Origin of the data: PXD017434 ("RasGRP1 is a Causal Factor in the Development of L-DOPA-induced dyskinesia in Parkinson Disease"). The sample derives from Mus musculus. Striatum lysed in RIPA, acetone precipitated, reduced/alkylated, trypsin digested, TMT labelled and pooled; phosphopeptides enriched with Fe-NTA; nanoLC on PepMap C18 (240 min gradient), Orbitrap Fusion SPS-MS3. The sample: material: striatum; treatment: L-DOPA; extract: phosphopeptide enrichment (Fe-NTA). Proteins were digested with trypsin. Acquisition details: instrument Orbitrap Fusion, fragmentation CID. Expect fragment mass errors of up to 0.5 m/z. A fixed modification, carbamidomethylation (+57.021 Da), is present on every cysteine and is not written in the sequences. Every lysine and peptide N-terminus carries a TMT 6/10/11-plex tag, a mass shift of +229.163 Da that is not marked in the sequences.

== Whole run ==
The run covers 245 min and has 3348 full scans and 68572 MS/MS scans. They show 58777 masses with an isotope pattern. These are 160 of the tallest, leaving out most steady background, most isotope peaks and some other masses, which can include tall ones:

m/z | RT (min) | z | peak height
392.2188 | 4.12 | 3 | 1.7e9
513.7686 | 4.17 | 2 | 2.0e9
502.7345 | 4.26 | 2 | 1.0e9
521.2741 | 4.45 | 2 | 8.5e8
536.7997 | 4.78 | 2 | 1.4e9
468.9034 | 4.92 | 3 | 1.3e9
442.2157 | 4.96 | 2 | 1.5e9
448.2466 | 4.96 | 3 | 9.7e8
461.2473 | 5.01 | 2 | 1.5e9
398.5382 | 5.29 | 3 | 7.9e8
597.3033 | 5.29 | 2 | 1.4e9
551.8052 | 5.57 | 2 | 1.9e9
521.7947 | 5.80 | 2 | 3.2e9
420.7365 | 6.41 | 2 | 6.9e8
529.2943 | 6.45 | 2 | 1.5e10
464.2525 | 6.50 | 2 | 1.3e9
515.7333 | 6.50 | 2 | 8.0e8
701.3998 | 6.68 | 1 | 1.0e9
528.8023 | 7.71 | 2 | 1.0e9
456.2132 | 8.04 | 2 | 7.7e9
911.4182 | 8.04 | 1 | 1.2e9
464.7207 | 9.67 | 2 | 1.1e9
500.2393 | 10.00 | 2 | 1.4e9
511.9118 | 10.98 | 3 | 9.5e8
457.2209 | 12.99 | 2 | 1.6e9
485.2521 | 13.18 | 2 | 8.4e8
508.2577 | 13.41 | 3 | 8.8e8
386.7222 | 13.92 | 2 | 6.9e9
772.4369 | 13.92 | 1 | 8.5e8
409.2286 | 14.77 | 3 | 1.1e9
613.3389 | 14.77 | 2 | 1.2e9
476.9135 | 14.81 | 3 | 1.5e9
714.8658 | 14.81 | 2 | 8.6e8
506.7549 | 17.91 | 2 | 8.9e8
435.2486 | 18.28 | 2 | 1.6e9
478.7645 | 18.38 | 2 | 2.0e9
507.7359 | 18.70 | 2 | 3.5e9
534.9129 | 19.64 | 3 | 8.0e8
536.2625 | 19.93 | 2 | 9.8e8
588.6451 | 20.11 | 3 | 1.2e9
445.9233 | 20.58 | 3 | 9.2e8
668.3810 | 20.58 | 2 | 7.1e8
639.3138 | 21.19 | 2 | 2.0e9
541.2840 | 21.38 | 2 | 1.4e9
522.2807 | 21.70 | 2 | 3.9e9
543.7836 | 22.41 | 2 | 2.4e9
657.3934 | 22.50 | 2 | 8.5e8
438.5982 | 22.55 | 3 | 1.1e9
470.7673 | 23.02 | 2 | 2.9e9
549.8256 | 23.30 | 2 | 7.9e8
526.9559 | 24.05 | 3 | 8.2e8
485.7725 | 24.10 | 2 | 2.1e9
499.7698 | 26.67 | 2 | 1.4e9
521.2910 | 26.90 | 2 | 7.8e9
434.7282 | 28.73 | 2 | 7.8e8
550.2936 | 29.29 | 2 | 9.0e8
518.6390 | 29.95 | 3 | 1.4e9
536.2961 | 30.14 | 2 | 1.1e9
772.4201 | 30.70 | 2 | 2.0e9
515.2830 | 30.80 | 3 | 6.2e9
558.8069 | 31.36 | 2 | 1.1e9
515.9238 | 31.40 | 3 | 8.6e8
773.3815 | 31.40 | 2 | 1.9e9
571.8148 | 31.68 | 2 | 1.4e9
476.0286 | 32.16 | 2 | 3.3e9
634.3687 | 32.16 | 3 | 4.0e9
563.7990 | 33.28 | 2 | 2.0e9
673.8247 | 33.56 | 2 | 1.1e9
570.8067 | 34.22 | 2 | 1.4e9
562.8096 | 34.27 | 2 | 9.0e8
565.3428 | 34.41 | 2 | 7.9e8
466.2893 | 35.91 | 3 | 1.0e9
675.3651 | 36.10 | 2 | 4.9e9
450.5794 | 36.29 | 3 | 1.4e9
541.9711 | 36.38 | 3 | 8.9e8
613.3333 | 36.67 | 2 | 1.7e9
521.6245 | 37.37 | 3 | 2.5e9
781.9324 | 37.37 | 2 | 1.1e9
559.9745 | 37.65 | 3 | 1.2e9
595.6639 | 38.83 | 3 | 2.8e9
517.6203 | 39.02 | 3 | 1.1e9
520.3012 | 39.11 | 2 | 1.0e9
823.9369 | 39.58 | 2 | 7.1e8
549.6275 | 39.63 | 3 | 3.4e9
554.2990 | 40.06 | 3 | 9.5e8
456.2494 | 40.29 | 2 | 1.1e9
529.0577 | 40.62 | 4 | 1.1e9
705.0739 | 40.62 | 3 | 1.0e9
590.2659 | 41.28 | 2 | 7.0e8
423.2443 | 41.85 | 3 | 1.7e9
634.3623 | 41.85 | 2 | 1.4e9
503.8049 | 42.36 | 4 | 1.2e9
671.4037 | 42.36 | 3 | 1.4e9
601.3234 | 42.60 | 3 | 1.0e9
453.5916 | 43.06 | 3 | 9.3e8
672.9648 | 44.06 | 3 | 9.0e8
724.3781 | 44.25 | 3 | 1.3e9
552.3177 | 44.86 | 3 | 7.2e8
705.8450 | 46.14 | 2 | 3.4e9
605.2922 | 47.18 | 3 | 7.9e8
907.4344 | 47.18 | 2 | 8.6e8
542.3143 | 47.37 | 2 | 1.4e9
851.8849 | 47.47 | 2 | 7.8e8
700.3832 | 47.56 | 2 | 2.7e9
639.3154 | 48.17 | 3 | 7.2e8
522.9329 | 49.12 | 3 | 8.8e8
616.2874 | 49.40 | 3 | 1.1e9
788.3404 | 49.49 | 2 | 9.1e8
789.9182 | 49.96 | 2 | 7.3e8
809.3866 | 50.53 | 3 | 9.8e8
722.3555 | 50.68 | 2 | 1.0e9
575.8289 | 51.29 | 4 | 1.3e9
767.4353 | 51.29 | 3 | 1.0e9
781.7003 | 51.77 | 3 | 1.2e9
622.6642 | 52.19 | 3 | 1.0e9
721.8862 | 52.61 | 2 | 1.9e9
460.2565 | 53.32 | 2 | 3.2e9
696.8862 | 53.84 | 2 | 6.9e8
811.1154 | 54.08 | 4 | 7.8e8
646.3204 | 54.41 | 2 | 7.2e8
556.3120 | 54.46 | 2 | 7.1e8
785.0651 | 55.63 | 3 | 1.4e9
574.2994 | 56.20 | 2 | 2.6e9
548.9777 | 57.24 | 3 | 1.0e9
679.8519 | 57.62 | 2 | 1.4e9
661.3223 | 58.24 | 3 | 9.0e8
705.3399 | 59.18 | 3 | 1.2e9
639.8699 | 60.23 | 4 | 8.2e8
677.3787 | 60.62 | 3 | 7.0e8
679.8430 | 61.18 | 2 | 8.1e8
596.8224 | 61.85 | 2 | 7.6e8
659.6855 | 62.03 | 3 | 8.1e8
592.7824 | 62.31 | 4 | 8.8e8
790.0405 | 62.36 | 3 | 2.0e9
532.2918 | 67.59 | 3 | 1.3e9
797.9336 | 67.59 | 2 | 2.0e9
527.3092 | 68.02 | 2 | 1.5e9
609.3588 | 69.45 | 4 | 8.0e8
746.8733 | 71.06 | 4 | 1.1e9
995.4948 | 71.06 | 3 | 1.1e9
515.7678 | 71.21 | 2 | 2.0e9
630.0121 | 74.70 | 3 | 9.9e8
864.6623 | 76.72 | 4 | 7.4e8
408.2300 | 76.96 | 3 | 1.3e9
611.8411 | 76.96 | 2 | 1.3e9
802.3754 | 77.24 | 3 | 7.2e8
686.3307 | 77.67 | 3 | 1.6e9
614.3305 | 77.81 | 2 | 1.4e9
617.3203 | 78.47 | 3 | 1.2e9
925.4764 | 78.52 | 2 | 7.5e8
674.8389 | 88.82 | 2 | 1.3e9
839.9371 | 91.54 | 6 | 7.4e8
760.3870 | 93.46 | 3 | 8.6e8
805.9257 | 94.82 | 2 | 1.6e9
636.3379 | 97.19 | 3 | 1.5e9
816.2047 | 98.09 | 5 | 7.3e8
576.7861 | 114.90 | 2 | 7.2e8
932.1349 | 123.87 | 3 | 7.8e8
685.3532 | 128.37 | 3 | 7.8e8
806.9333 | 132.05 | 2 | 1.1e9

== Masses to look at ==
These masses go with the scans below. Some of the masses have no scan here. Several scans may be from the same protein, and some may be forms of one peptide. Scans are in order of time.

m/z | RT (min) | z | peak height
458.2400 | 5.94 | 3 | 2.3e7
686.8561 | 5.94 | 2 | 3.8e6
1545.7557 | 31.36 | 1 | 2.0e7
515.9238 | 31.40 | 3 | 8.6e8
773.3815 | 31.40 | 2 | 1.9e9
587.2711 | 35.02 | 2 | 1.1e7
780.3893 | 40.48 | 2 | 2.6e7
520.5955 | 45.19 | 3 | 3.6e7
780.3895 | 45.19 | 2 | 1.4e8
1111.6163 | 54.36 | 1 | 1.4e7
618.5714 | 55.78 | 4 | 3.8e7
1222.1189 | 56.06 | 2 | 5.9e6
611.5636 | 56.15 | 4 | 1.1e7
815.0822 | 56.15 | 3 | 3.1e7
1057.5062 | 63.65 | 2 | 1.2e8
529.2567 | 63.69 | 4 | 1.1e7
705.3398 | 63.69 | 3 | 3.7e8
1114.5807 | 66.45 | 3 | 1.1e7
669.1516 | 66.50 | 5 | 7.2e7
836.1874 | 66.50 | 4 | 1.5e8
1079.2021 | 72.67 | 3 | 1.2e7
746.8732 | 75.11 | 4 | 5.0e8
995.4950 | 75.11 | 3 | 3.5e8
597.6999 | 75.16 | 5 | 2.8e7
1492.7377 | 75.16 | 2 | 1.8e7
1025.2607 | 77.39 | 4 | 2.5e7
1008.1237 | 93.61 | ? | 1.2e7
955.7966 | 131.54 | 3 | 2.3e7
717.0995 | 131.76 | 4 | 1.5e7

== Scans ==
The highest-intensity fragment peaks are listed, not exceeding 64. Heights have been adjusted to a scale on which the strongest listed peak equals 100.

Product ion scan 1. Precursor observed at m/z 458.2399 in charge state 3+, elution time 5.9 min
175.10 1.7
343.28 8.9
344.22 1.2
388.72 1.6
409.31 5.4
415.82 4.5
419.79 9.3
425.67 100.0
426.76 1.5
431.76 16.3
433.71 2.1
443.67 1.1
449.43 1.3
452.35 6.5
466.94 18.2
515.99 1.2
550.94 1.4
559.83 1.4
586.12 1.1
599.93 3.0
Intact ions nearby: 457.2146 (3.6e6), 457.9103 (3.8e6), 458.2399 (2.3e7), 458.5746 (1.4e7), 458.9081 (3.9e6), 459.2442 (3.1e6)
Marked peaks: 343.28 (y3 +PAR) | 599.93 (b9++) | 466.94 (b7-H3PO4++) | 425.67 (precursor-H3PO4+++) | 452.35 (precursor-H2O+++)
ID: VGRPHSS[+79.9663]PAR (confidence 95%); VGRPHS[+79.9663]SPAR (confidence 5%)
Same sequence; the site is what is uncertain.
Protein: T-complex protein 11-like protein 1 (Tcp11l1, Q8BTG3)

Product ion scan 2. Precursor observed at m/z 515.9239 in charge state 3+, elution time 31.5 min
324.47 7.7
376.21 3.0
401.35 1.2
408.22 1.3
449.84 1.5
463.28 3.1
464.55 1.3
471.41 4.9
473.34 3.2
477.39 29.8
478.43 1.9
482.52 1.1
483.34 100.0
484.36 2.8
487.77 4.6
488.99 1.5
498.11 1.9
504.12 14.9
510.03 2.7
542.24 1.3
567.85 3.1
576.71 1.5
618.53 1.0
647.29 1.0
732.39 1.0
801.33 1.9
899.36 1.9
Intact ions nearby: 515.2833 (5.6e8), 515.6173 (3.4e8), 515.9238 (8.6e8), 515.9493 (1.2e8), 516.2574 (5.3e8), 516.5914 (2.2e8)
Marked peaks: 376.21 (y1 +K) | 463.28 (y2 +S) | 324.47 (y4++ +PS) | 473.34 (y7-H3PO4++) | 801.33 (b6-H3PO4) | 483.34 (precursor-H3PO4+++) | 510.03 (precursor-H2O+++)
ID: ATTDNS[+79.9663]PSSK (confidence 98%)
Protein: Neuromodulin (Gap43, P06837)

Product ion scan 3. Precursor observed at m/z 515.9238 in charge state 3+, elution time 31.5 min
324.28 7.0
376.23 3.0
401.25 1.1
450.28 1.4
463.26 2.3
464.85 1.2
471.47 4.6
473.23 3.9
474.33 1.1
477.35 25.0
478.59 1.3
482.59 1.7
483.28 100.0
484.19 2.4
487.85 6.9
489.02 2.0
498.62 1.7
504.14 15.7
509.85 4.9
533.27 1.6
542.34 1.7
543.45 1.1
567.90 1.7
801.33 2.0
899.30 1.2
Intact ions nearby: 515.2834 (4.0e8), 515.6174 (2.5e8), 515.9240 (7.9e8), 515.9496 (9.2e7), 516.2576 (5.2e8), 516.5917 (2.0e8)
The same precursor as scan 2 and at about the same time. Shared peaks include scan 2's y1, y2 and y4++.
Marked peaks: 376.23 (y1 +K) | 463.26 (y2 +S) | 324.28 (y4++ +PS) | 899.30 (b6) | 473.23 (y7-H3PO4++) | 801.33 (b6-H3PO4) | 483.28 (precursor-H3PO4+++) | 509.85 (precursor-H2O+++)
ID: ATTDNS[+79.9663]PSSK (confidence 85%); ATT[+79.9663]DNSPSSK (confidence 5%)
Same sequence; the site is what is uncertain.
Protein: Neuromodulin (Gap43, P06837)

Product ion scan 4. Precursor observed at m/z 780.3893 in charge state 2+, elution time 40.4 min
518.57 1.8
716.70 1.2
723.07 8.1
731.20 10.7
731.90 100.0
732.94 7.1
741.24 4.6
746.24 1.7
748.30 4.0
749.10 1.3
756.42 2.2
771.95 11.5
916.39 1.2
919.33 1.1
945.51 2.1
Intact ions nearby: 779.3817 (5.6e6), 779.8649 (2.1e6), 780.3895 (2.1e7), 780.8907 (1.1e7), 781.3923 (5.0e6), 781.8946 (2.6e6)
Marked peaks: 731.90 (precursor-H3PO4++)
ID: AGSAETES[+79.9663]AAK (confidence 50%); AGS[+79.9663]AETESAAK (confidence 5%)
Same sequence; the site is what is uncertain.
Protein: Neuromodulin (Gap43, P06837), if the peptide is right

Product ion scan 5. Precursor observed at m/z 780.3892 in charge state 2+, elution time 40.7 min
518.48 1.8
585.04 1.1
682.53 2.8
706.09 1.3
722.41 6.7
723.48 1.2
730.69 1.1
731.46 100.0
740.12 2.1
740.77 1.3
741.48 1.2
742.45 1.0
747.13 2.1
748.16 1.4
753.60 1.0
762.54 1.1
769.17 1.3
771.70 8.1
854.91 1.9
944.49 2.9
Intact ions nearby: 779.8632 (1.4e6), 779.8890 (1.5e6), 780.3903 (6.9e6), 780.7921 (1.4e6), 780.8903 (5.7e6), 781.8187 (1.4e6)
Marked peaks: 944.49 (b8-H3PO4) | 731.46 (precursor-H3PO4++) | 771.70 (precursor-H2O++)
ID: AGSAETES[+79.9663]AAK (confidence 25%); AGSAET[+79.9663]ESAAK (confidence 20%); AGS[+79.9663]AETESAAK (confidence 15%)
Same sequence; the site is what is uncertain.
Protein: Neuromodulin (Gap43, P06837), if the peptide is right

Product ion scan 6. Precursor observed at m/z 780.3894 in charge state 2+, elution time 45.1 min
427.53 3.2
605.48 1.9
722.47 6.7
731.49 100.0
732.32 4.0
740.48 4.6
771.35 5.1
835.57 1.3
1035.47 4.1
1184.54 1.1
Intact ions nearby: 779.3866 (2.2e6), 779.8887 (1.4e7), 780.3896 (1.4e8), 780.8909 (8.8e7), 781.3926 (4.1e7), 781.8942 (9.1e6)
Marked peaks: 605.48 (y4) | 835.57 (y6 +TE) | 1035.47 (y8 +AE) | 427.53 (b3-H3PO4) | 731.49 (precursor-H3PO4++) | 771.35 (precursor-H2O++)
ID: AGS[+79.9663]AETESAAK (confidence 90%)
Protein: Neuromodulin (Gap43, P06837)

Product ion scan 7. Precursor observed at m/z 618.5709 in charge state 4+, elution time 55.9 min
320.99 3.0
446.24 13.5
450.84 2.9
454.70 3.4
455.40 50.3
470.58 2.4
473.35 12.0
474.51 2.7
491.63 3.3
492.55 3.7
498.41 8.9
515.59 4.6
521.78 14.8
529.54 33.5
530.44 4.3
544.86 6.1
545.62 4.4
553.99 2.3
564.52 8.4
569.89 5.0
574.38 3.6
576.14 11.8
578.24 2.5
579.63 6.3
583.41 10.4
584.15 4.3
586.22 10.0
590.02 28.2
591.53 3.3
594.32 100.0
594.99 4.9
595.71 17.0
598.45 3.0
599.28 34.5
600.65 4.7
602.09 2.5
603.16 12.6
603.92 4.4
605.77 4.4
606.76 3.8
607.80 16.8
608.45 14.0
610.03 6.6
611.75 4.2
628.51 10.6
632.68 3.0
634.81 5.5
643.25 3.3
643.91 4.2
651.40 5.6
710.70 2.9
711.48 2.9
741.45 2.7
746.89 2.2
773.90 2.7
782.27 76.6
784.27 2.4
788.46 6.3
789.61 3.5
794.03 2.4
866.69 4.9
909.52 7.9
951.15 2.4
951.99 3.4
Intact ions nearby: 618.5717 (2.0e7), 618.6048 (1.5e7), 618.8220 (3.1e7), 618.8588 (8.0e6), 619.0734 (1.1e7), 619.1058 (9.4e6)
Marked peaks: 473.35 (y2 +PK) | 741.45 (y4 +TS[+79.9663]) | 909.52 (y6 +PA) | 603.16 (b8++) | 782.27 (b12++) | 951.15 (b16-H3PO4++) | 455.40 (y2-H2O or y6++) | 594.32 (precursor-H3PO4++++) | 474.51 (y2 isotope)
ID: KEGDGSATTDAAPATS[+79.9663]PK (confidence 80%); KEGDGSATTDAAPAT[+79.9663]SPK (confidence 10%)
Same sequence; the site is what is uncertain.
Protein: Neuromodulin (Gap43, P06837)

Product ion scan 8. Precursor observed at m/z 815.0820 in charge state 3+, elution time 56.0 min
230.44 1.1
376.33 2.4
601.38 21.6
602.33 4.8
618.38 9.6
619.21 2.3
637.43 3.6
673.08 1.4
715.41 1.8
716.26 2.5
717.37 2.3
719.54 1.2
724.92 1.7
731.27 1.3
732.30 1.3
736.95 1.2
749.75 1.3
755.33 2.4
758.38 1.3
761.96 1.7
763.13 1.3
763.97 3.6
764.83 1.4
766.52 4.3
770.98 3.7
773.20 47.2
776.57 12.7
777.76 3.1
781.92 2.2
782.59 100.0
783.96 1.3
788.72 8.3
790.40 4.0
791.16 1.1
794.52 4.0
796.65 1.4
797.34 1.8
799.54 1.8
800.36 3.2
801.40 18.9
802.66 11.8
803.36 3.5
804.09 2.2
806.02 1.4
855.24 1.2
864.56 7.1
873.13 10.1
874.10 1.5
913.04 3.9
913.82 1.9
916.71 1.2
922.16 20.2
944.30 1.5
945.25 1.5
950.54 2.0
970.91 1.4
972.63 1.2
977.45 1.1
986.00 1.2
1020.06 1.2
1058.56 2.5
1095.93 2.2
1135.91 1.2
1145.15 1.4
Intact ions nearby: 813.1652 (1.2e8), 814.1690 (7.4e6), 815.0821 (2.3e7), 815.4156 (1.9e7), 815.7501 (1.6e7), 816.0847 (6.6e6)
Marked peaks: 376.33 (y1 +K) | 601.38 (y4 +GPA) | 637.43 (y8++) | 773.20 (y11++ +PSS) | 618.38 (b4) | 763.97 (y11-H2O++) | 801.40 (b6-H3PO4) | 873.13 (b13-H3PO4++) | 913.04 (b13-H2O++) | 922.16 (b13++ or y14-H3PO4++) | 782.59 (precursor-H3PO4+++) | 602.33 (y4 isotope) | 619.21 (b4 isotope)
ID: ATTDNS[+79.9663]PSSKAEDGPAK (confidence 95%)
Protein: Neuromodulin (Gap43, P06837)

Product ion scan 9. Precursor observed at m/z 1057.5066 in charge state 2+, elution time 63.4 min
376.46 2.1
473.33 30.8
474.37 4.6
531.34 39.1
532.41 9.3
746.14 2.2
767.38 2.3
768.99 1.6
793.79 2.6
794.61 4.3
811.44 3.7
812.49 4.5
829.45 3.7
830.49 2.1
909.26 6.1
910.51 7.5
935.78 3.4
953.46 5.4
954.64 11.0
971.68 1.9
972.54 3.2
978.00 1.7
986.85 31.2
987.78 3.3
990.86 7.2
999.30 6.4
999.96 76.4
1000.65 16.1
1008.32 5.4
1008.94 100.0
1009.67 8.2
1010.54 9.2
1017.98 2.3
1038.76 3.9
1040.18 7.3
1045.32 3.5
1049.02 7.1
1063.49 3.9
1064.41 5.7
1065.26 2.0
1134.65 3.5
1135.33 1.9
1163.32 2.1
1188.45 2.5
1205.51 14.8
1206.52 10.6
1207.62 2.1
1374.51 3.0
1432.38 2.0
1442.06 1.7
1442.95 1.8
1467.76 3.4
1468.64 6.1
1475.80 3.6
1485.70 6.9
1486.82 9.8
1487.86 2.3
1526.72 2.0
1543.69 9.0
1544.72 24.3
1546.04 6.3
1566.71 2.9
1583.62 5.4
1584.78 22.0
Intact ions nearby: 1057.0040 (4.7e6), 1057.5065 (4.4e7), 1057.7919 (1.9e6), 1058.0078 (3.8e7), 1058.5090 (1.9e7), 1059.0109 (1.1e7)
Marked peaks: 376.46 (y1 +K) | 473.33 (y2 +P) | 812.49 (y5 +ATS[+79.9663]) | 909.26 (y6 +P) | 1526.72 (y13) | 1583.62 (y14 +G) | 531.34 (b3 +EGD) | 1063.49 (b9) | 1134.65 (b10 +A) | 1205.51 (b11 +A) | 811.44 (y6-H3PO4) | 953.46 (y8-H3PO4) | 1485.70 (y14-H3PO4) | 1566.71 (y14-NH3) | 1045.32 (b9-H2O) | 1543.69 (b15-H3PO4) | 1008.94 (precursor-H3PO4++) | 474.37 (y2 isotope) | 532.41 (b3 isotope) | 1206.52 (b11 isotope)
ID: EGDGSATTDAAPATS[+79.9663]PK (confidence 90%); EGDGSATTDAAPAT[+79.9663]SPK (confidence 10%)
Same sequence; the site is what is uncertain.
Protein: Neuromodulin (Gap43, P06837)

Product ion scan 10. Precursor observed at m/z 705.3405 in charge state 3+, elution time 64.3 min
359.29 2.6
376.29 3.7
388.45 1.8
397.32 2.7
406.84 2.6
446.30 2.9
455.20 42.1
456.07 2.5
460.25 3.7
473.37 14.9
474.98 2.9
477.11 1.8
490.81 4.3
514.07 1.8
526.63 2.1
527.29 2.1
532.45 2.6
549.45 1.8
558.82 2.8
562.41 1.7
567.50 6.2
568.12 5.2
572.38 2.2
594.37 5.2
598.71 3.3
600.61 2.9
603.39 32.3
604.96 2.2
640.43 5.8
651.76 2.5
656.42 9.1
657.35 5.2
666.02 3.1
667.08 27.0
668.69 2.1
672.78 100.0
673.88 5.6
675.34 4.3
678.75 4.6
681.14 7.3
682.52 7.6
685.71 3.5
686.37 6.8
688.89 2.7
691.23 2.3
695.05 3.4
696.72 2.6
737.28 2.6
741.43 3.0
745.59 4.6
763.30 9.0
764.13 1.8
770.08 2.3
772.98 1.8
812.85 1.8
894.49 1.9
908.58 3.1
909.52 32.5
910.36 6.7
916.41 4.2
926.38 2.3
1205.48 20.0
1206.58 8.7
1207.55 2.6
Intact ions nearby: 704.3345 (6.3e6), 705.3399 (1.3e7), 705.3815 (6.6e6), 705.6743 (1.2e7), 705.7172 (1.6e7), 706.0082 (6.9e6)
The same neutral mass as scan 9, at another charge. Shared peaks include scan 9's b11, y1, y2 and y6.
Marked peaks: 376.29 (y1 +K) | 473.37 (y2 +P) | 640.43 (y3 +S[+79.9663]) | 741.43 (y4 +T) | 909.52 (y6 +PA) | 490.81 (y7++ +A) | 675.34 (b5) | 1205.48 (b11) | 603.39 (b11++) | 455.20 (y6++ or y2-H2O) | 672.78 (precursor-H3PO4+++) | 910.36 (y6 isotope) | 1206.58 (b11 isotope)
ID: EGDGSATTDAAPATS[+79.9663]PK (confidence 95%)
Protein: Neuromodulin (Gap43, P06837)

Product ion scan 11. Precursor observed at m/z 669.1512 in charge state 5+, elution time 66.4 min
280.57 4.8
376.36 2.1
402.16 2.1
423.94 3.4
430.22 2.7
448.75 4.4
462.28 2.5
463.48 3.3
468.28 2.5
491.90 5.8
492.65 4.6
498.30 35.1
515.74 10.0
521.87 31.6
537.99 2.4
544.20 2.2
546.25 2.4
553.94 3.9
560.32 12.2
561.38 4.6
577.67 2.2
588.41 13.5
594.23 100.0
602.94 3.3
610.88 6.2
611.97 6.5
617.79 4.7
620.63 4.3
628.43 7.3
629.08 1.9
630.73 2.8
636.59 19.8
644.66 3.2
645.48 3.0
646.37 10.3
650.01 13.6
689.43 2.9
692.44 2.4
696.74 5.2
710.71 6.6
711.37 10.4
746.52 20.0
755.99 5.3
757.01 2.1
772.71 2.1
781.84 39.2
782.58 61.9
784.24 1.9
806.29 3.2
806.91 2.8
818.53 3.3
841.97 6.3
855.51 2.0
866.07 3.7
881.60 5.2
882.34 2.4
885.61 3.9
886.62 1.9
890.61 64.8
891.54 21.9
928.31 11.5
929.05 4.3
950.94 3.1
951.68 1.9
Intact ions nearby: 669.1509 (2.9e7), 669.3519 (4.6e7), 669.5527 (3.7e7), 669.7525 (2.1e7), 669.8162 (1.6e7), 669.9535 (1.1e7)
Marked peaks: 376.36 (y1 +K) | 560.32 (y3 +PS) | 689.43 (y4 +E) | 818.53 (y5 +E) | 890.61 (y12++) | 594.23 (y12+++) | 711.37 (b10++) | 746.52 (b11++ +A) | 781.84 (b12++ +A) | 866.07 (b14++ +PA) | 950.94 (b16-H3PO4++) | 650.01 (precursor-H3PO4^5) | 561.38 (y3 isotope)
ID: KEGDGSATTDAAPATS[+79.9663]PKAEEPSK (confidence 95%); KEGDGSATTDAAPAT[+79.9663]SPKAEEPSK (confidence 5%)
Same sequence; the site is what is uncertain.
Protein: Neuromodulin (Gap43, P06837)

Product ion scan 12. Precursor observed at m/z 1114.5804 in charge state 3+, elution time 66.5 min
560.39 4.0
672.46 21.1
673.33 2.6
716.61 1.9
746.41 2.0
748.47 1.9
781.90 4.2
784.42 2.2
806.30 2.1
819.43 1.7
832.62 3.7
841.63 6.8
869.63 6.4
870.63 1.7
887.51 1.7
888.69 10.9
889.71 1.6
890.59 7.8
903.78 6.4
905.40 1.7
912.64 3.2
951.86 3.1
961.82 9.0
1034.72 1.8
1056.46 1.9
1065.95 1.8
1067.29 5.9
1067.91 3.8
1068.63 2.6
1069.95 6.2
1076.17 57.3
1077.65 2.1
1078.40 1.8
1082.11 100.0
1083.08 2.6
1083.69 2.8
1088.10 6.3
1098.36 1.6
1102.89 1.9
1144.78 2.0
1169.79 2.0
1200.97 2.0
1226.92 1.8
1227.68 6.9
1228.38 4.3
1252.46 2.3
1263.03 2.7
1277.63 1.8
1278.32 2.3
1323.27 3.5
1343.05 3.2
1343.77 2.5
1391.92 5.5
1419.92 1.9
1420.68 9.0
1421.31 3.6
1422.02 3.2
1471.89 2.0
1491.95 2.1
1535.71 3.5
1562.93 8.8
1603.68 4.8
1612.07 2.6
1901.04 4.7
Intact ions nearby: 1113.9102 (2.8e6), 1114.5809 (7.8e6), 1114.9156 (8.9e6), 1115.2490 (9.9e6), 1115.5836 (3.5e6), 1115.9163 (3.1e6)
Same neutral mass as scan 11, in a different charge state and at about the same time. Shared peaks include scan 11's b11++, b12++, y3 and y12++.
Marked peaks: 560.39 (y3 +PSK) | 1343.77 (y8) | 1612.07 (y10 +TS[+79.9663]) | 890.59 (y12++ +PA) | 961.82 (y14++ +AA) | 1069.95 (y16++ +TD) | 888.69 (b4) | 1420.68 (b10) | 1491.95 (b11 +A) | 746.41 (b11++) | 1562.93 (b12 +A) | 781.90 (b12++) | 1263.03 (b19++) | 841.63 (y12-H3PO4++) | 912.64 (y14-H3PO4++) | 1901.04 (b16-H3PO4) | 1278.32 (b20-H3PO4++) | 1343.05 (b21-H3PO4++) | 672.46 (y4-NH3 or y8++) | 1082.11 (precursor-H3PO4+++)
ID: KEGDGSATTDAAPATS[+79.9663]PKAEEPSK (confidence 95%)
Protein: Neuromodulin (Gap43, P06837)

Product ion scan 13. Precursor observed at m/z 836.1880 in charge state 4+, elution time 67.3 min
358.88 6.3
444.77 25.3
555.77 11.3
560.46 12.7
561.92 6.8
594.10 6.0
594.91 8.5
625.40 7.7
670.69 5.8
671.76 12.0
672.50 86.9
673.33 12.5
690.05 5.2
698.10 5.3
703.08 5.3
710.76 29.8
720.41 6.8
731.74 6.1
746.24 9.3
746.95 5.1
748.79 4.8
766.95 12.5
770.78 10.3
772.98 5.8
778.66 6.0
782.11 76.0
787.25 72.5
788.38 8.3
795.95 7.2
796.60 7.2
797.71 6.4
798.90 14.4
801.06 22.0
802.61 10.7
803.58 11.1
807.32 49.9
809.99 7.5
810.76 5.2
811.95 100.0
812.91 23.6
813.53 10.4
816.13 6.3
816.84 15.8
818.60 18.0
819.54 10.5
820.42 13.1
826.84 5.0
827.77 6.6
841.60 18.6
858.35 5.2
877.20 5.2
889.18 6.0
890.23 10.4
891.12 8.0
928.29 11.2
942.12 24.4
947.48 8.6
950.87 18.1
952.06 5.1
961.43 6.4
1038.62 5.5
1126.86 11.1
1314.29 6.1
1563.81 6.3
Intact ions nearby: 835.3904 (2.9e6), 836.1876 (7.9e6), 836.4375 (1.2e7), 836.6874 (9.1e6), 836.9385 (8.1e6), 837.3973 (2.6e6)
Same neutral mass as scan 11, at another charge. Shared peaks include scan 11's b11++, b12++, y3 and y12++.
Marked peaks: 560.46 (y3 +PSK) | 672.50 (y8++) | 890.23 (y12++) | 961.43 (y14++ +AA) | 770.78 (y18+++) | 358.88 (b2++ +KE) | 444.77 (b4++ +GD) | 710.76 (b10++) | 746.24 (b11++ +A) | 782.11 (b12++ +A) | 841.60 (y12-H3PO4++) | 877.20 (y13-H3PO4++) | 772.98 (b12-H2O++) | 950.87 (b16-H3PO4++) | 818.60 (y5 or b18+++) | 811.95 (precursor-H3PO4++++)
ID: KEGDGSATTDAAPATS[+79.9663]PKAEEPSK (confidence 90%); KEGDGSATTDAAPAT[+79.9663]SPKAEEPSK (confidence 10%)
Same sequence; the site is what is uncertain.
Protein: Neuromodulin (Gap43, P06837)

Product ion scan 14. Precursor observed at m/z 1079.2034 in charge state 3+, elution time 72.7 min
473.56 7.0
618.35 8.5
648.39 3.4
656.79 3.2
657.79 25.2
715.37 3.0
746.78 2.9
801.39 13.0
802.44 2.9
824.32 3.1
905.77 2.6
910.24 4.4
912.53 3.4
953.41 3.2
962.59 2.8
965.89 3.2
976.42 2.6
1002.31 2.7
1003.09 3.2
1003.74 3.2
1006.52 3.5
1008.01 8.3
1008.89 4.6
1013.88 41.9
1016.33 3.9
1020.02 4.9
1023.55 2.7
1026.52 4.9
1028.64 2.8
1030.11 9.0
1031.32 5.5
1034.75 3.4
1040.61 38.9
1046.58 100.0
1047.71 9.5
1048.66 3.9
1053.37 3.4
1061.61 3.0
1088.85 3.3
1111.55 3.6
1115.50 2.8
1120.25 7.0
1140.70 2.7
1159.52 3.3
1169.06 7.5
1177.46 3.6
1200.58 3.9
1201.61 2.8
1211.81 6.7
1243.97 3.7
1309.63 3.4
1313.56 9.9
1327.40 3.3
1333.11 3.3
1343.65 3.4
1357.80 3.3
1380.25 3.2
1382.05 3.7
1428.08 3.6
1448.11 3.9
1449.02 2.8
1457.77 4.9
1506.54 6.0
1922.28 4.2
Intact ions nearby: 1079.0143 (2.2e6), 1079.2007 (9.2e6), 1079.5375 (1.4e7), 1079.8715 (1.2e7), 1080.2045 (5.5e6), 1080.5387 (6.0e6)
Marked peaks: 1088.85 (y5) | 1313.56 (y8 +GPA) | 657.79 (y8++) | 1169.06 (y15++) | 1309.63 (y17++ +NS[+79.9663]) | 618.35 (b4) | 1120.25 (y15-H3PO4++) | 801.39 (b6-H3PO4) | 1030.11 (b15-H2O++) | 1333.11 (b19-H3PO4++) | 1046.58 (precursor-H3PO4+++) | 802.44 (b6-H3PO4 isotope)
ID: ATTDNS[+79.9663]PSS[+79.9663]KAEDGPAKEEPK (confidence 40%); ATTDNS[+79.9663]PS[+79.9663]SKAEDGPAKEEPK (confidence 35%); ATTDNSPS[+79.9663]S[+79.9663]KAEDGPAKEEPK (confidence 10%)
Same sequence; the site is what is uncertain.
Protein: Neuromodulin (Gap43, P06837)

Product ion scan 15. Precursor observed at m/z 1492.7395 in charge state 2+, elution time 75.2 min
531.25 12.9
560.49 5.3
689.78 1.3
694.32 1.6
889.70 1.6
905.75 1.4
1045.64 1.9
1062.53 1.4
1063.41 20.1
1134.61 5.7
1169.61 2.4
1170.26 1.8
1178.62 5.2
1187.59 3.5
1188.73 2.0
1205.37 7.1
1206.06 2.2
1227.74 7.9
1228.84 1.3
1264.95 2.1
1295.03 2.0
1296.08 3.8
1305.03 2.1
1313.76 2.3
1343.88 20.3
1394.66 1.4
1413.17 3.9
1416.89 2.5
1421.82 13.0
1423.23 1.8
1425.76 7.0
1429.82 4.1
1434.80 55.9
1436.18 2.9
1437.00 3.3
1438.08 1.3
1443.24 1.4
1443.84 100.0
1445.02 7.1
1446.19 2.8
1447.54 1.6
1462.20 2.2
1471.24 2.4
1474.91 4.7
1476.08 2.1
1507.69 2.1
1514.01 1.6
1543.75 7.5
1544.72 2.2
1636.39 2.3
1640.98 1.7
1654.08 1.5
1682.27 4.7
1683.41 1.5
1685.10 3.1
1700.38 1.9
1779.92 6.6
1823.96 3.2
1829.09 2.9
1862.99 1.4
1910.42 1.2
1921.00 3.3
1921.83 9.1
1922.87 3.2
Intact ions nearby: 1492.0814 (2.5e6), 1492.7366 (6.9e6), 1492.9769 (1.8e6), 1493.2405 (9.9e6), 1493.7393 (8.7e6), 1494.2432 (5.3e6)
Relative to scan 12, the neutral mass is about 357.25 Da lighter. Shared peaks include that scan's y3 and y8. Shifted by that mass: scan 12's b4 to 531.25 (b3 here), b10 to 1063.41 (b9 here), b11 to 1134.61 (b10 here), b12 to 1205.37 (b11 here).
Marked peaks: 560.49 (y3 +PSK) | 1343.88 (y8) | 1779.92 (y12) | 1921.83 (y14 +AA) | 1227.74 (y20++) | 1313.76 (y22++ +GD) | 531.25 (b3 +EGD) | 1063.41 (b9) | 1134.61 (b10 +A) | 1205.37 (b11 +A) | 1474.91 (b14 +PAT) | 1823.96 (y14-H3PO4) | 1178.62 (y20-H3PO4++) | 1187.59 (b11-H2O) | 1543.75 (b15-H3PO4) | 1443.84 (precursor-H3PO4++) | 1188.73 (b11-H2O isotope) | 1476.08 (b14 isotope) | 1544.72 (b15-H3PO4 isotope) | 1922.87 (y14 isotope)
ID: EGDGSATTDAAPATS[+79.9663]PKAEEPSK (confidence 98%)
Protein: Neuromodulin (Gap43, P06837)

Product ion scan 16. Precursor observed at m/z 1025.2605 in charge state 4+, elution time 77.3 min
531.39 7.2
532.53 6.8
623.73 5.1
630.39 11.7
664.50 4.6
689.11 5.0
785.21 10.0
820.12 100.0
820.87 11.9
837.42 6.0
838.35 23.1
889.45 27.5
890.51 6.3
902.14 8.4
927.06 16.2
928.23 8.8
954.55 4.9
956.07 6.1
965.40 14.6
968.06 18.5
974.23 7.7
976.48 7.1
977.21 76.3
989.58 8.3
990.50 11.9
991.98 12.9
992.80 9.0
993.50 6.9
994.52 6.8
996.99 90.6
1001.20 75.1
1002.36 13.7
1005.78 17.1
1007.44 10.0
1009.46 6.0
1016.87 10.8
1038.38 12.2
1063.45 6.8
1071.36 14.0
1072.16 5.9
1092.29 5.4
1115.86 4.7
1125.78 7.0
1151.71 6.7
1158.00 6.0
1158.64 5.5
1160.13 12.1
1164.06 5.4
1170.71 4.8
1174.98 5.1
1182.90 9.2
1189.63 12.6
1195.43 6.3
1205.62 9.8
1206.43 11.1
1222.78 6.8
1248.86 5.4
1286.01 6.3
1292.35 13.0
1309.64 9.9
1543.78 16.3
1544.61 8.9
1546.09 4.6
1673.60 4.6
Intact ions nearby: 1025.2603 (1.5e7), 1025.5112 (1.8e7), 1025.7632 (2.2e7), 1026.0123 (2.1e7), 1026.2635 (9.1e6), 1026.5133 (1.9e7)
Marked peaks: 889.45 (y6) | 837.42 (y12++) | 902.14 (y13++ +E) | 820.12 (y17+++) | 965.40 (y21+++) | 1063.45 (b9) | 1205.62 (b11 +AA) | 1543.78 (b15-H3PO4) | 820.87 (b16-H3PO4++) | 1164.06 (b20-H3PO4++) | 1001.20 (precursor-H3PO4++++) | 890.51 (y6 isotope) | 1544.61 (b15-H3PO4 isotope)
ID: EGDGSATTDAAPATS[+79.9663]PKAEEPSKAGDAPSEEK (confidence 70%); EGDGSATTDAAPAT[+79.9663]SPKAEEPSKAGDAPSEEK (confidence 15%)
Same sequence; the site is what is uncertain.
Protein: Neuromodulin (Gap43, P06837)

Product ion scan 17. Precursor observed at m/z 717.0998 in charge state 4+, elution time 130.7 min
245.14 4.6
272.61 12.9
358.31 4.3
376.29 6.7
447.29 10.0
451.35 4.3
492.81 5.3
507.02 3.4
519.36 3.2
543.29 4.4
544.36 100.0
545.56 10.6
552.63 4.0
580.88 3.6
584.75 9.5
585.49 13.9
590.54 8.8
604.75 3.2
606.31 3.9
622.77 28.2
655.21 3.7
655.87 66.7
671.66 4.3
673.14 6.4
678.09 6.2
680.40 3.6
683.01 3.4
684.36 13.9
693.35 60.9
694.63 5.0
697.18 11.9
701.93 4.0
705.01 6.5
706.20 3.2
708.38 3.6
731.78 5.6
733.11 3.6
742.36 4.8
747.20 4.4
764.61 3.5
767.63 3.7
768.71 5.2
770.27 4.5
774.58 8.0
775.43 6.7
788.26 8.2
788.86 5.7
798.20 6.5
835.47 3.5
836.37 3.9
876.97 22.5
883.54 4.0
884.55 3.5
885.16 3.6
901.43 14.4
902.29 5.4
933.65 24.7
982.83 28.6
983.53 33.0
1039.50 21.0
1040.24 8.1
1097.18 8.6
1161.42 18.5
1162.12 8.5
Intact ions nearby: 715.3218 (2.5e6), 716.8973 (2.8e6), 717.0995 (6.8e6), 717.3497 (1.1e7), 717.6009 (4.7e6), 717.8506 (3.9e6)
Marked peaks: 376.29 (y1 +K) | 447.29 (y2 +A) | 544.36 (y3 +P) | 272.61 (y3++) | 788.26 (y5 +DE) | 901.43 (y6 +I) | 798.20 (b6) | 876.97 (b12++) | 933.65 (b13++ +L) | 982.83 (b14++ +V) | 1039.50 (b15++ +I) | 1097.18 (b16++ +D) | 358.31 (y1-H2O) | 883.54 (y6-H2O) | 1161.42 (b17++ or b18-H3PO4++) | 902.29 (y6 isotope)
ID: GSAEGS[+79.9663]S[+79.9663]DEEGKLVIDEPAK (confidence 50%); GS[+79.9663]AEGSS[+79.9663]DEEGKLVIDEPAK (confidence 35%); GS[+79.9663]AEGS[+79.9663]SDEEGKLVIDEPAK (confidence 15%)
Same sequence; the site is what is uncertain.
Protein: Hepatoma-derived growth factor (Hdgf, P51859)

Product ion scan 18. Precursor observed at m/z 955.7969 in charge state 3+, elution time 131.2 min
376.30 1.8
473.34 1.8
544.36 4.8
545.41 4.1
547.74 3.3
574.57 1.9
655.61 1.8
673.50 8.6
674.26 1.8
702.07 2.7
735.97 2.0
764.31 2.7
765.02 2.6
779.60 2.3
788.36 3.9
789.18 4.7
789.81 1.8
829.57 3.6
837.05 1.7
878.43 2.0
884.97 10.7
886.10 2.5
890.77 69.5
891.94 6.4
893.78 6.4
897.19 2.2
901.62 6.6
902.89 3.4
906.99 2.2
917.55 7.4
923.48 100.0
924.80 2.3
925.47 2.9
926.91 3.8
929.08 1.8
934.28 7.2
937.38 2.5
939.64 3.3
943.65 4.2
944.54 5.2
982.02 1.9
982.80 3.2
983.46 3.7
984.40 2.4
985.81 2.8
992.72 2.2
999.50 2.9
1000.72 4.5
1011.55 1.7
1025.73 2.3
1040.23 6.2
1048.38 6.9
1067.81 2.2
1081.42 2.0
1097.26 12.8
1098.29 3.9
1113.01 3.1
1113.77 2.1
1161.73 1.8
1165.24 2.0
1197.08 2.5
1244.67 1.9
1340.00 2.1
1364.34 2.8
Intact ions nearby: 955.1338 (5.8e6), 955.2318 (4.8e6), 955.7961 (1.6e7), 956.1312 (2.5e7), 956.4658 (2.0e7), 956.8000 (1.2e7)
Marked peaks: 544.36 (y3 +PAK) | 673.50 (y4 +E) | 901.62 (y6 +ID) | 1000.72 (y7 +V) | 893.78 (y12++) | 1097.26 (b16++) | 985.81 (y14-H3PO4++) | 934.28 (b14-H3PO4++) | 1048.38 (b16-H3PO4++) | 923.48 (precursor-H3PO4+++)
ID: GSAEGS[+79.9663]S[+79.9663]DEEGKLVIDEPAK (confidence 65%); GS[+79.9663]AEGS[+79.9663]SDEEGKLVIDEPAK (confidence 20%); GS[+79.9663]AEGSS[+79.9663]DEEGKLVIDEPAK (confidence 15%)
Same sequence; the site is what is uncertain.
Protein: Hepatoma-derived growth factor (Hdgf, P51859)

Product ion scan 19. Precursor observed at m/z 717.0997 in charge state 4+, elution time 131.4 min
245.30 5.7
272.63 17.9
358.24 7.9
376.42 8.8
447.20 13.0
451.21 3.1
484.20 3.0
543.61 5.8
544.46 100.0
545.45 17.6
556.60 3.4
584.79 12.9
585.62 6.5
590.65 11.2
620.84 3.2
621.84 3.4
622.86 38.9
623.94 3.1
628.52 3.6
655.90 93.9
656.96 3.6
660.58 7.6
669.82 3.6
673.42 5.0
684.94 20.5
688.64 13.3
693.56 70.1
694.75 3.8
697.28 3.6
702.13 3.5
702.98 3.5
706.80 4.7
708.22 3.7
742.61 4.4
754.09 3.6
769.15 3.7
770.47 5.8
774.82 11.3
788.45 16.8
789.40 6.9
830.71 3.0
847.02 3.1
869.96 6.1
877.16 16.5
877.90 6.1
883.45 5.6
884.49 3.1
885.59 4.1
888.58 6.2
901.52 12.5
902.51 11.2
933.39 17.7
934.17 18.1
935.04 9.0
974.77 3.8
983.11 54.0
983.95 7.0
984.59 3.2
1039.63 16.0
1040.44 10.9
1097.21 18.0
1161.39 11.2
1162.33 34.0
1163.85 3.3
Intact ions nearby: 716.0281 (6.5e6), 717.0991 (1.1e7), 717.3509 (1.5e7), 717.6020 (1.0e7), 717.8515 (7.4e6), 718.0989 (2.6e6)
Marked peaks: 376.42 (y1 +K) | 447.20 (y2 +A) | 544.46 (y3 +P) | 272.63 (y3++) | 673.42 (y4 +E) | 788.45 (y5 +D) | 901.52 (y6 +I) | 669.82 (b10++) | 877.16 (b12++ +GK) | 933.39 (b13++ +L) | 983.11 (b14++ +V) | 1039.63 (b15++ +I) | 1097.21 (b16++ +D) | 358.24 (y1-H2O) | 770.47 (y5-H2O) | 883.45 (y6-H2O) | 1162.33 (y17-H2O++) | 620.84 (b10-H3PO4++) | 934.17 (b14-H3PO4++) | 1161.39 (b18-H3PO4++ or b17++) | 545.45 (y3 isotope) | 789.40 (y5 isotope)
ID: GS[+79.9663]AEGS[+79.9663]SDEEGKLVIDEPAK (confidence 35%); GS[+79.9663]AEGSS[+79.9663]DEEGKLVIDEPAK (confidence 30%); GSAEGS[+79.9663]S[+79.9663]DEEGKLVIDEPAK (confidence 30%)
Same sequence; the site is what is uncertain.
Protein: Hepatoma-derived growth factor (Hdgf, P51859)

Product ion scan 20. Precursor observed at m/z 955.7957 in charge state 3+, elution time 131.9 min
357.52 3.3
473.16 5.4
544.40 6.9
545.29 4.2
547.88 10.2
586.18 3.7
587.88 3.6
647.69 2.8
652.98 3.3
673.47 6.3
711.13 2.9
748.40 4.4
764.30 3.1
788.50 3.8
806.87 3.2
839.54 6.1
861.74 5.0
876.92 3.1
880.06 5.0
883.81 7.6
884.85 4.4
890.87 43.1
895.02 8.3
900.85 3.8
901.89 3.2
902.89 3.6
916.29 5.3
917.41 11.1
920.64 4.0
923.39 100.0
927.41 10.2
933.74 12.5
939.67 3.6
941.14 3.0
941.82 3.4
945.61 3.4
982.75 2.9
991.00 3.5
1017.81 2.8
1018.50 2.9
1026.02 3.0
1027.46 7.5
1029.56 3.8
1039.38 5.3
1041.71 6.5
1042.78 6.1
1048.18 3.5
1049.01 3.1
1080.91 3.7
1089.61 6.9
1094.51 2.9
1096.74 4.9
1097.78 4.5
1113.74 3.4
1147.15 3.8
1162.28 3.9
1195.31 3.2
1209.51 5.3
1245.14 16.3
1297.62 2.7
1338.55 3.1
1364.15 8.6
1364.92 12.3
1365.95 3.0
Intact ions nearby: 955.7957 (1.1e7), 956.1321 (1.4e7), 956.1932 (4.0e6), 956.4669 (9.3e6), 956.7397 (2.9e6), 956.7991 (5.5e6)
Marked peaks: 544.40 (y3 +PAK) | 673.47 (y4 +E) | 788.50 (y5 +D) | 1113.74 (y8 +LVI) | 1209.51 (b9) | 1338.55 (b10 +E) | 876.92 (b12++ +GK) | 933.74 (b13++ +L) | 1297.62 (b11-H3PO4) | 1048.18 (b16-H3PO4++) | 923.39 (precursor-H3PO4+++)
ID: GSAEGS[+79.9663]S[+79.9663]DEEGKLVIDEPAK (confidence 45%); GS[+79.9663]AEGSS[+79.9663]DEEGKLVIDEPAK (confidence 30%); GS[+79.9663]AEGS[+79.9663]SDEEGKLVIDEPAK (confidence 20%)
Same sequence; the site is what is uncertain.
Protein: Hepatoma-derived growth factor (Hdgf, P51859)

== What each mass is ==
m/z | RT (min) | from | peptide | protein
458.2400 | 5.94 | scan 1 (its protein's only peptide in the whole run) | VGRPHSS[+79.9663]PAR (site uncertain) | Tcp11l1 (rests on one peptide)
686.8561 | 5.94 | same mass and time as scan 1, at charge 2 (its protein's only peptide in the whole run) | VGRPHSS[+79.9663]PAR (site uncertain) | Tcp11l1 (rests on one peptide)
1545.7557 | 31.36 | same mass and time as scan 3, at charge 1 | ATTDNS[+79.9663]PSSK (site uncertain) | Gap43
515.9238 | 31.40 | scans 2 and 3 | ATTDNS[+79.9663]PSSK | Gap43
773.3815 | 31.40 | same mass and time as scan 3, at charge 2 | ATTDNS[+79.9663]PSSK (site uncertain) | Gap43
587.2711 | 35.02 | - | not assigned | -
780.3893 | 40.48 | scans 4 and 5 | AGSAETES[+79.9663]AAK (only a guess) | Gap43, if the peptide is right
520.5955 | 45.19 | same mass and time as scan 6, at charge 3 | AGS[+79.9663]AETESAAK | Gap43
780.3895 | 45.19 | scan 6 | AGS[+79.9663]AETESAAK | Gap43
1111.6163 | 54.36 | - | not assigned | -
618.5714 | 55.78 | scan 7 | KEGDGSATTDAAPATS[+79.9663]PK (site uncertain) | Gap43
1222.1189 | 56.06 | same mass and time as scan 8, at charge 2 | ATTDNS[+79.9663]PSSKAEDGPAK | Gap43
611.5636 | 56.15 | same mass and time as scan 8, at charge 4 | ATTDNS[+79.9663]PSSKAEDGPAK | Gap43
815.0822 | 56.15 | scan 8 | ATTDNS[+79.9663]PSSKAEDGPAK | Gap43
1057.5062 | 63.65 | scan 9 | EGDGSATTDAAPATS[+79.9663]PK (site uncertain) | Gap43
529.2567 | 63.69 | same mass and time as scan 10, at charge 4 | EGDGSATTDAAPATS[+79.9663]PK | Gap43
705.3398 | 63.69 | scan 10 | EGDGSATTDAAPATS[+79.9663]PK | Gap43
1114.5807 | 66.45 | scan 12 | KEGDGSATTDAAPATS[+79.9663]PKAEEPSK | Gap43
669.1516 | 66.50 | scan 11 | KEGDGSATTDAAPATS[+79.9663]PKAEEPSK (site uncertain) | Gap43
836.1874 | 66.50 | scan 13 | KEGDGSATTDAAPATS[+79.9663]PKAEEPSK (site uncertain) | Gap43
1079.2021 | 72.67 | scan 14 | ATTDNS[+79.9663]PSS[+79.9663]KAEDGPAKEEPK (site uncertain) | Gap43
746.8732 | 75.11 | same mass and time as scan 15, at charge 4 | EGDGSATTDAAPATS[+79.9663]PKAEEPSK | Gap43
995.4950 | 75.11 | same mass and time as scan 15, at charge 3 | EGDGSATTDAAPATS[+79.9663]PKAEEPSK | Gap43
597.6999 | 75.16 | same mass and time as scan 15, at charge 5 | EGDGSATTDAAPATS[+79.9663]PKAEEPSK | Gap43
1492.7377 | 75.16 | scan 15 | EGDGSATTDAAPATS[+79.9663]PKAEEPSK | Gap43
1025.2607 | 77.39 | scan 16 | EGDGSATTDAAPATS[+79.9663]PKAEEPSKAGDAPSEEK (site uncertain) | Gap43
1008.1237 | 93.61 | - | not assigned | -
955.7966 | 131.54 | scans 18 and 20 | GSAEGS[+79.9663]S[+79.9663]DEEGKLVIDEPAK (site uncertain) | Hdgf
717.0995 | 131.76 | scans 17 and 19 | GSAEGS[+79.9663]S[+79.9663]DEEGKLVIDEPAK (site uncertain) | Hdgf

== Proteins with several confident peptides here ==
- Scans 2, 3, 6, 7, 8, 9, 10, 11, 12, 13, 14, 15 and 16: 9 peptides of Neuromodulin (Gap43, P06837). These scans cover residues 81-113 and 126-157 of its 227 residues. Scans 4 and 5 may belong here too.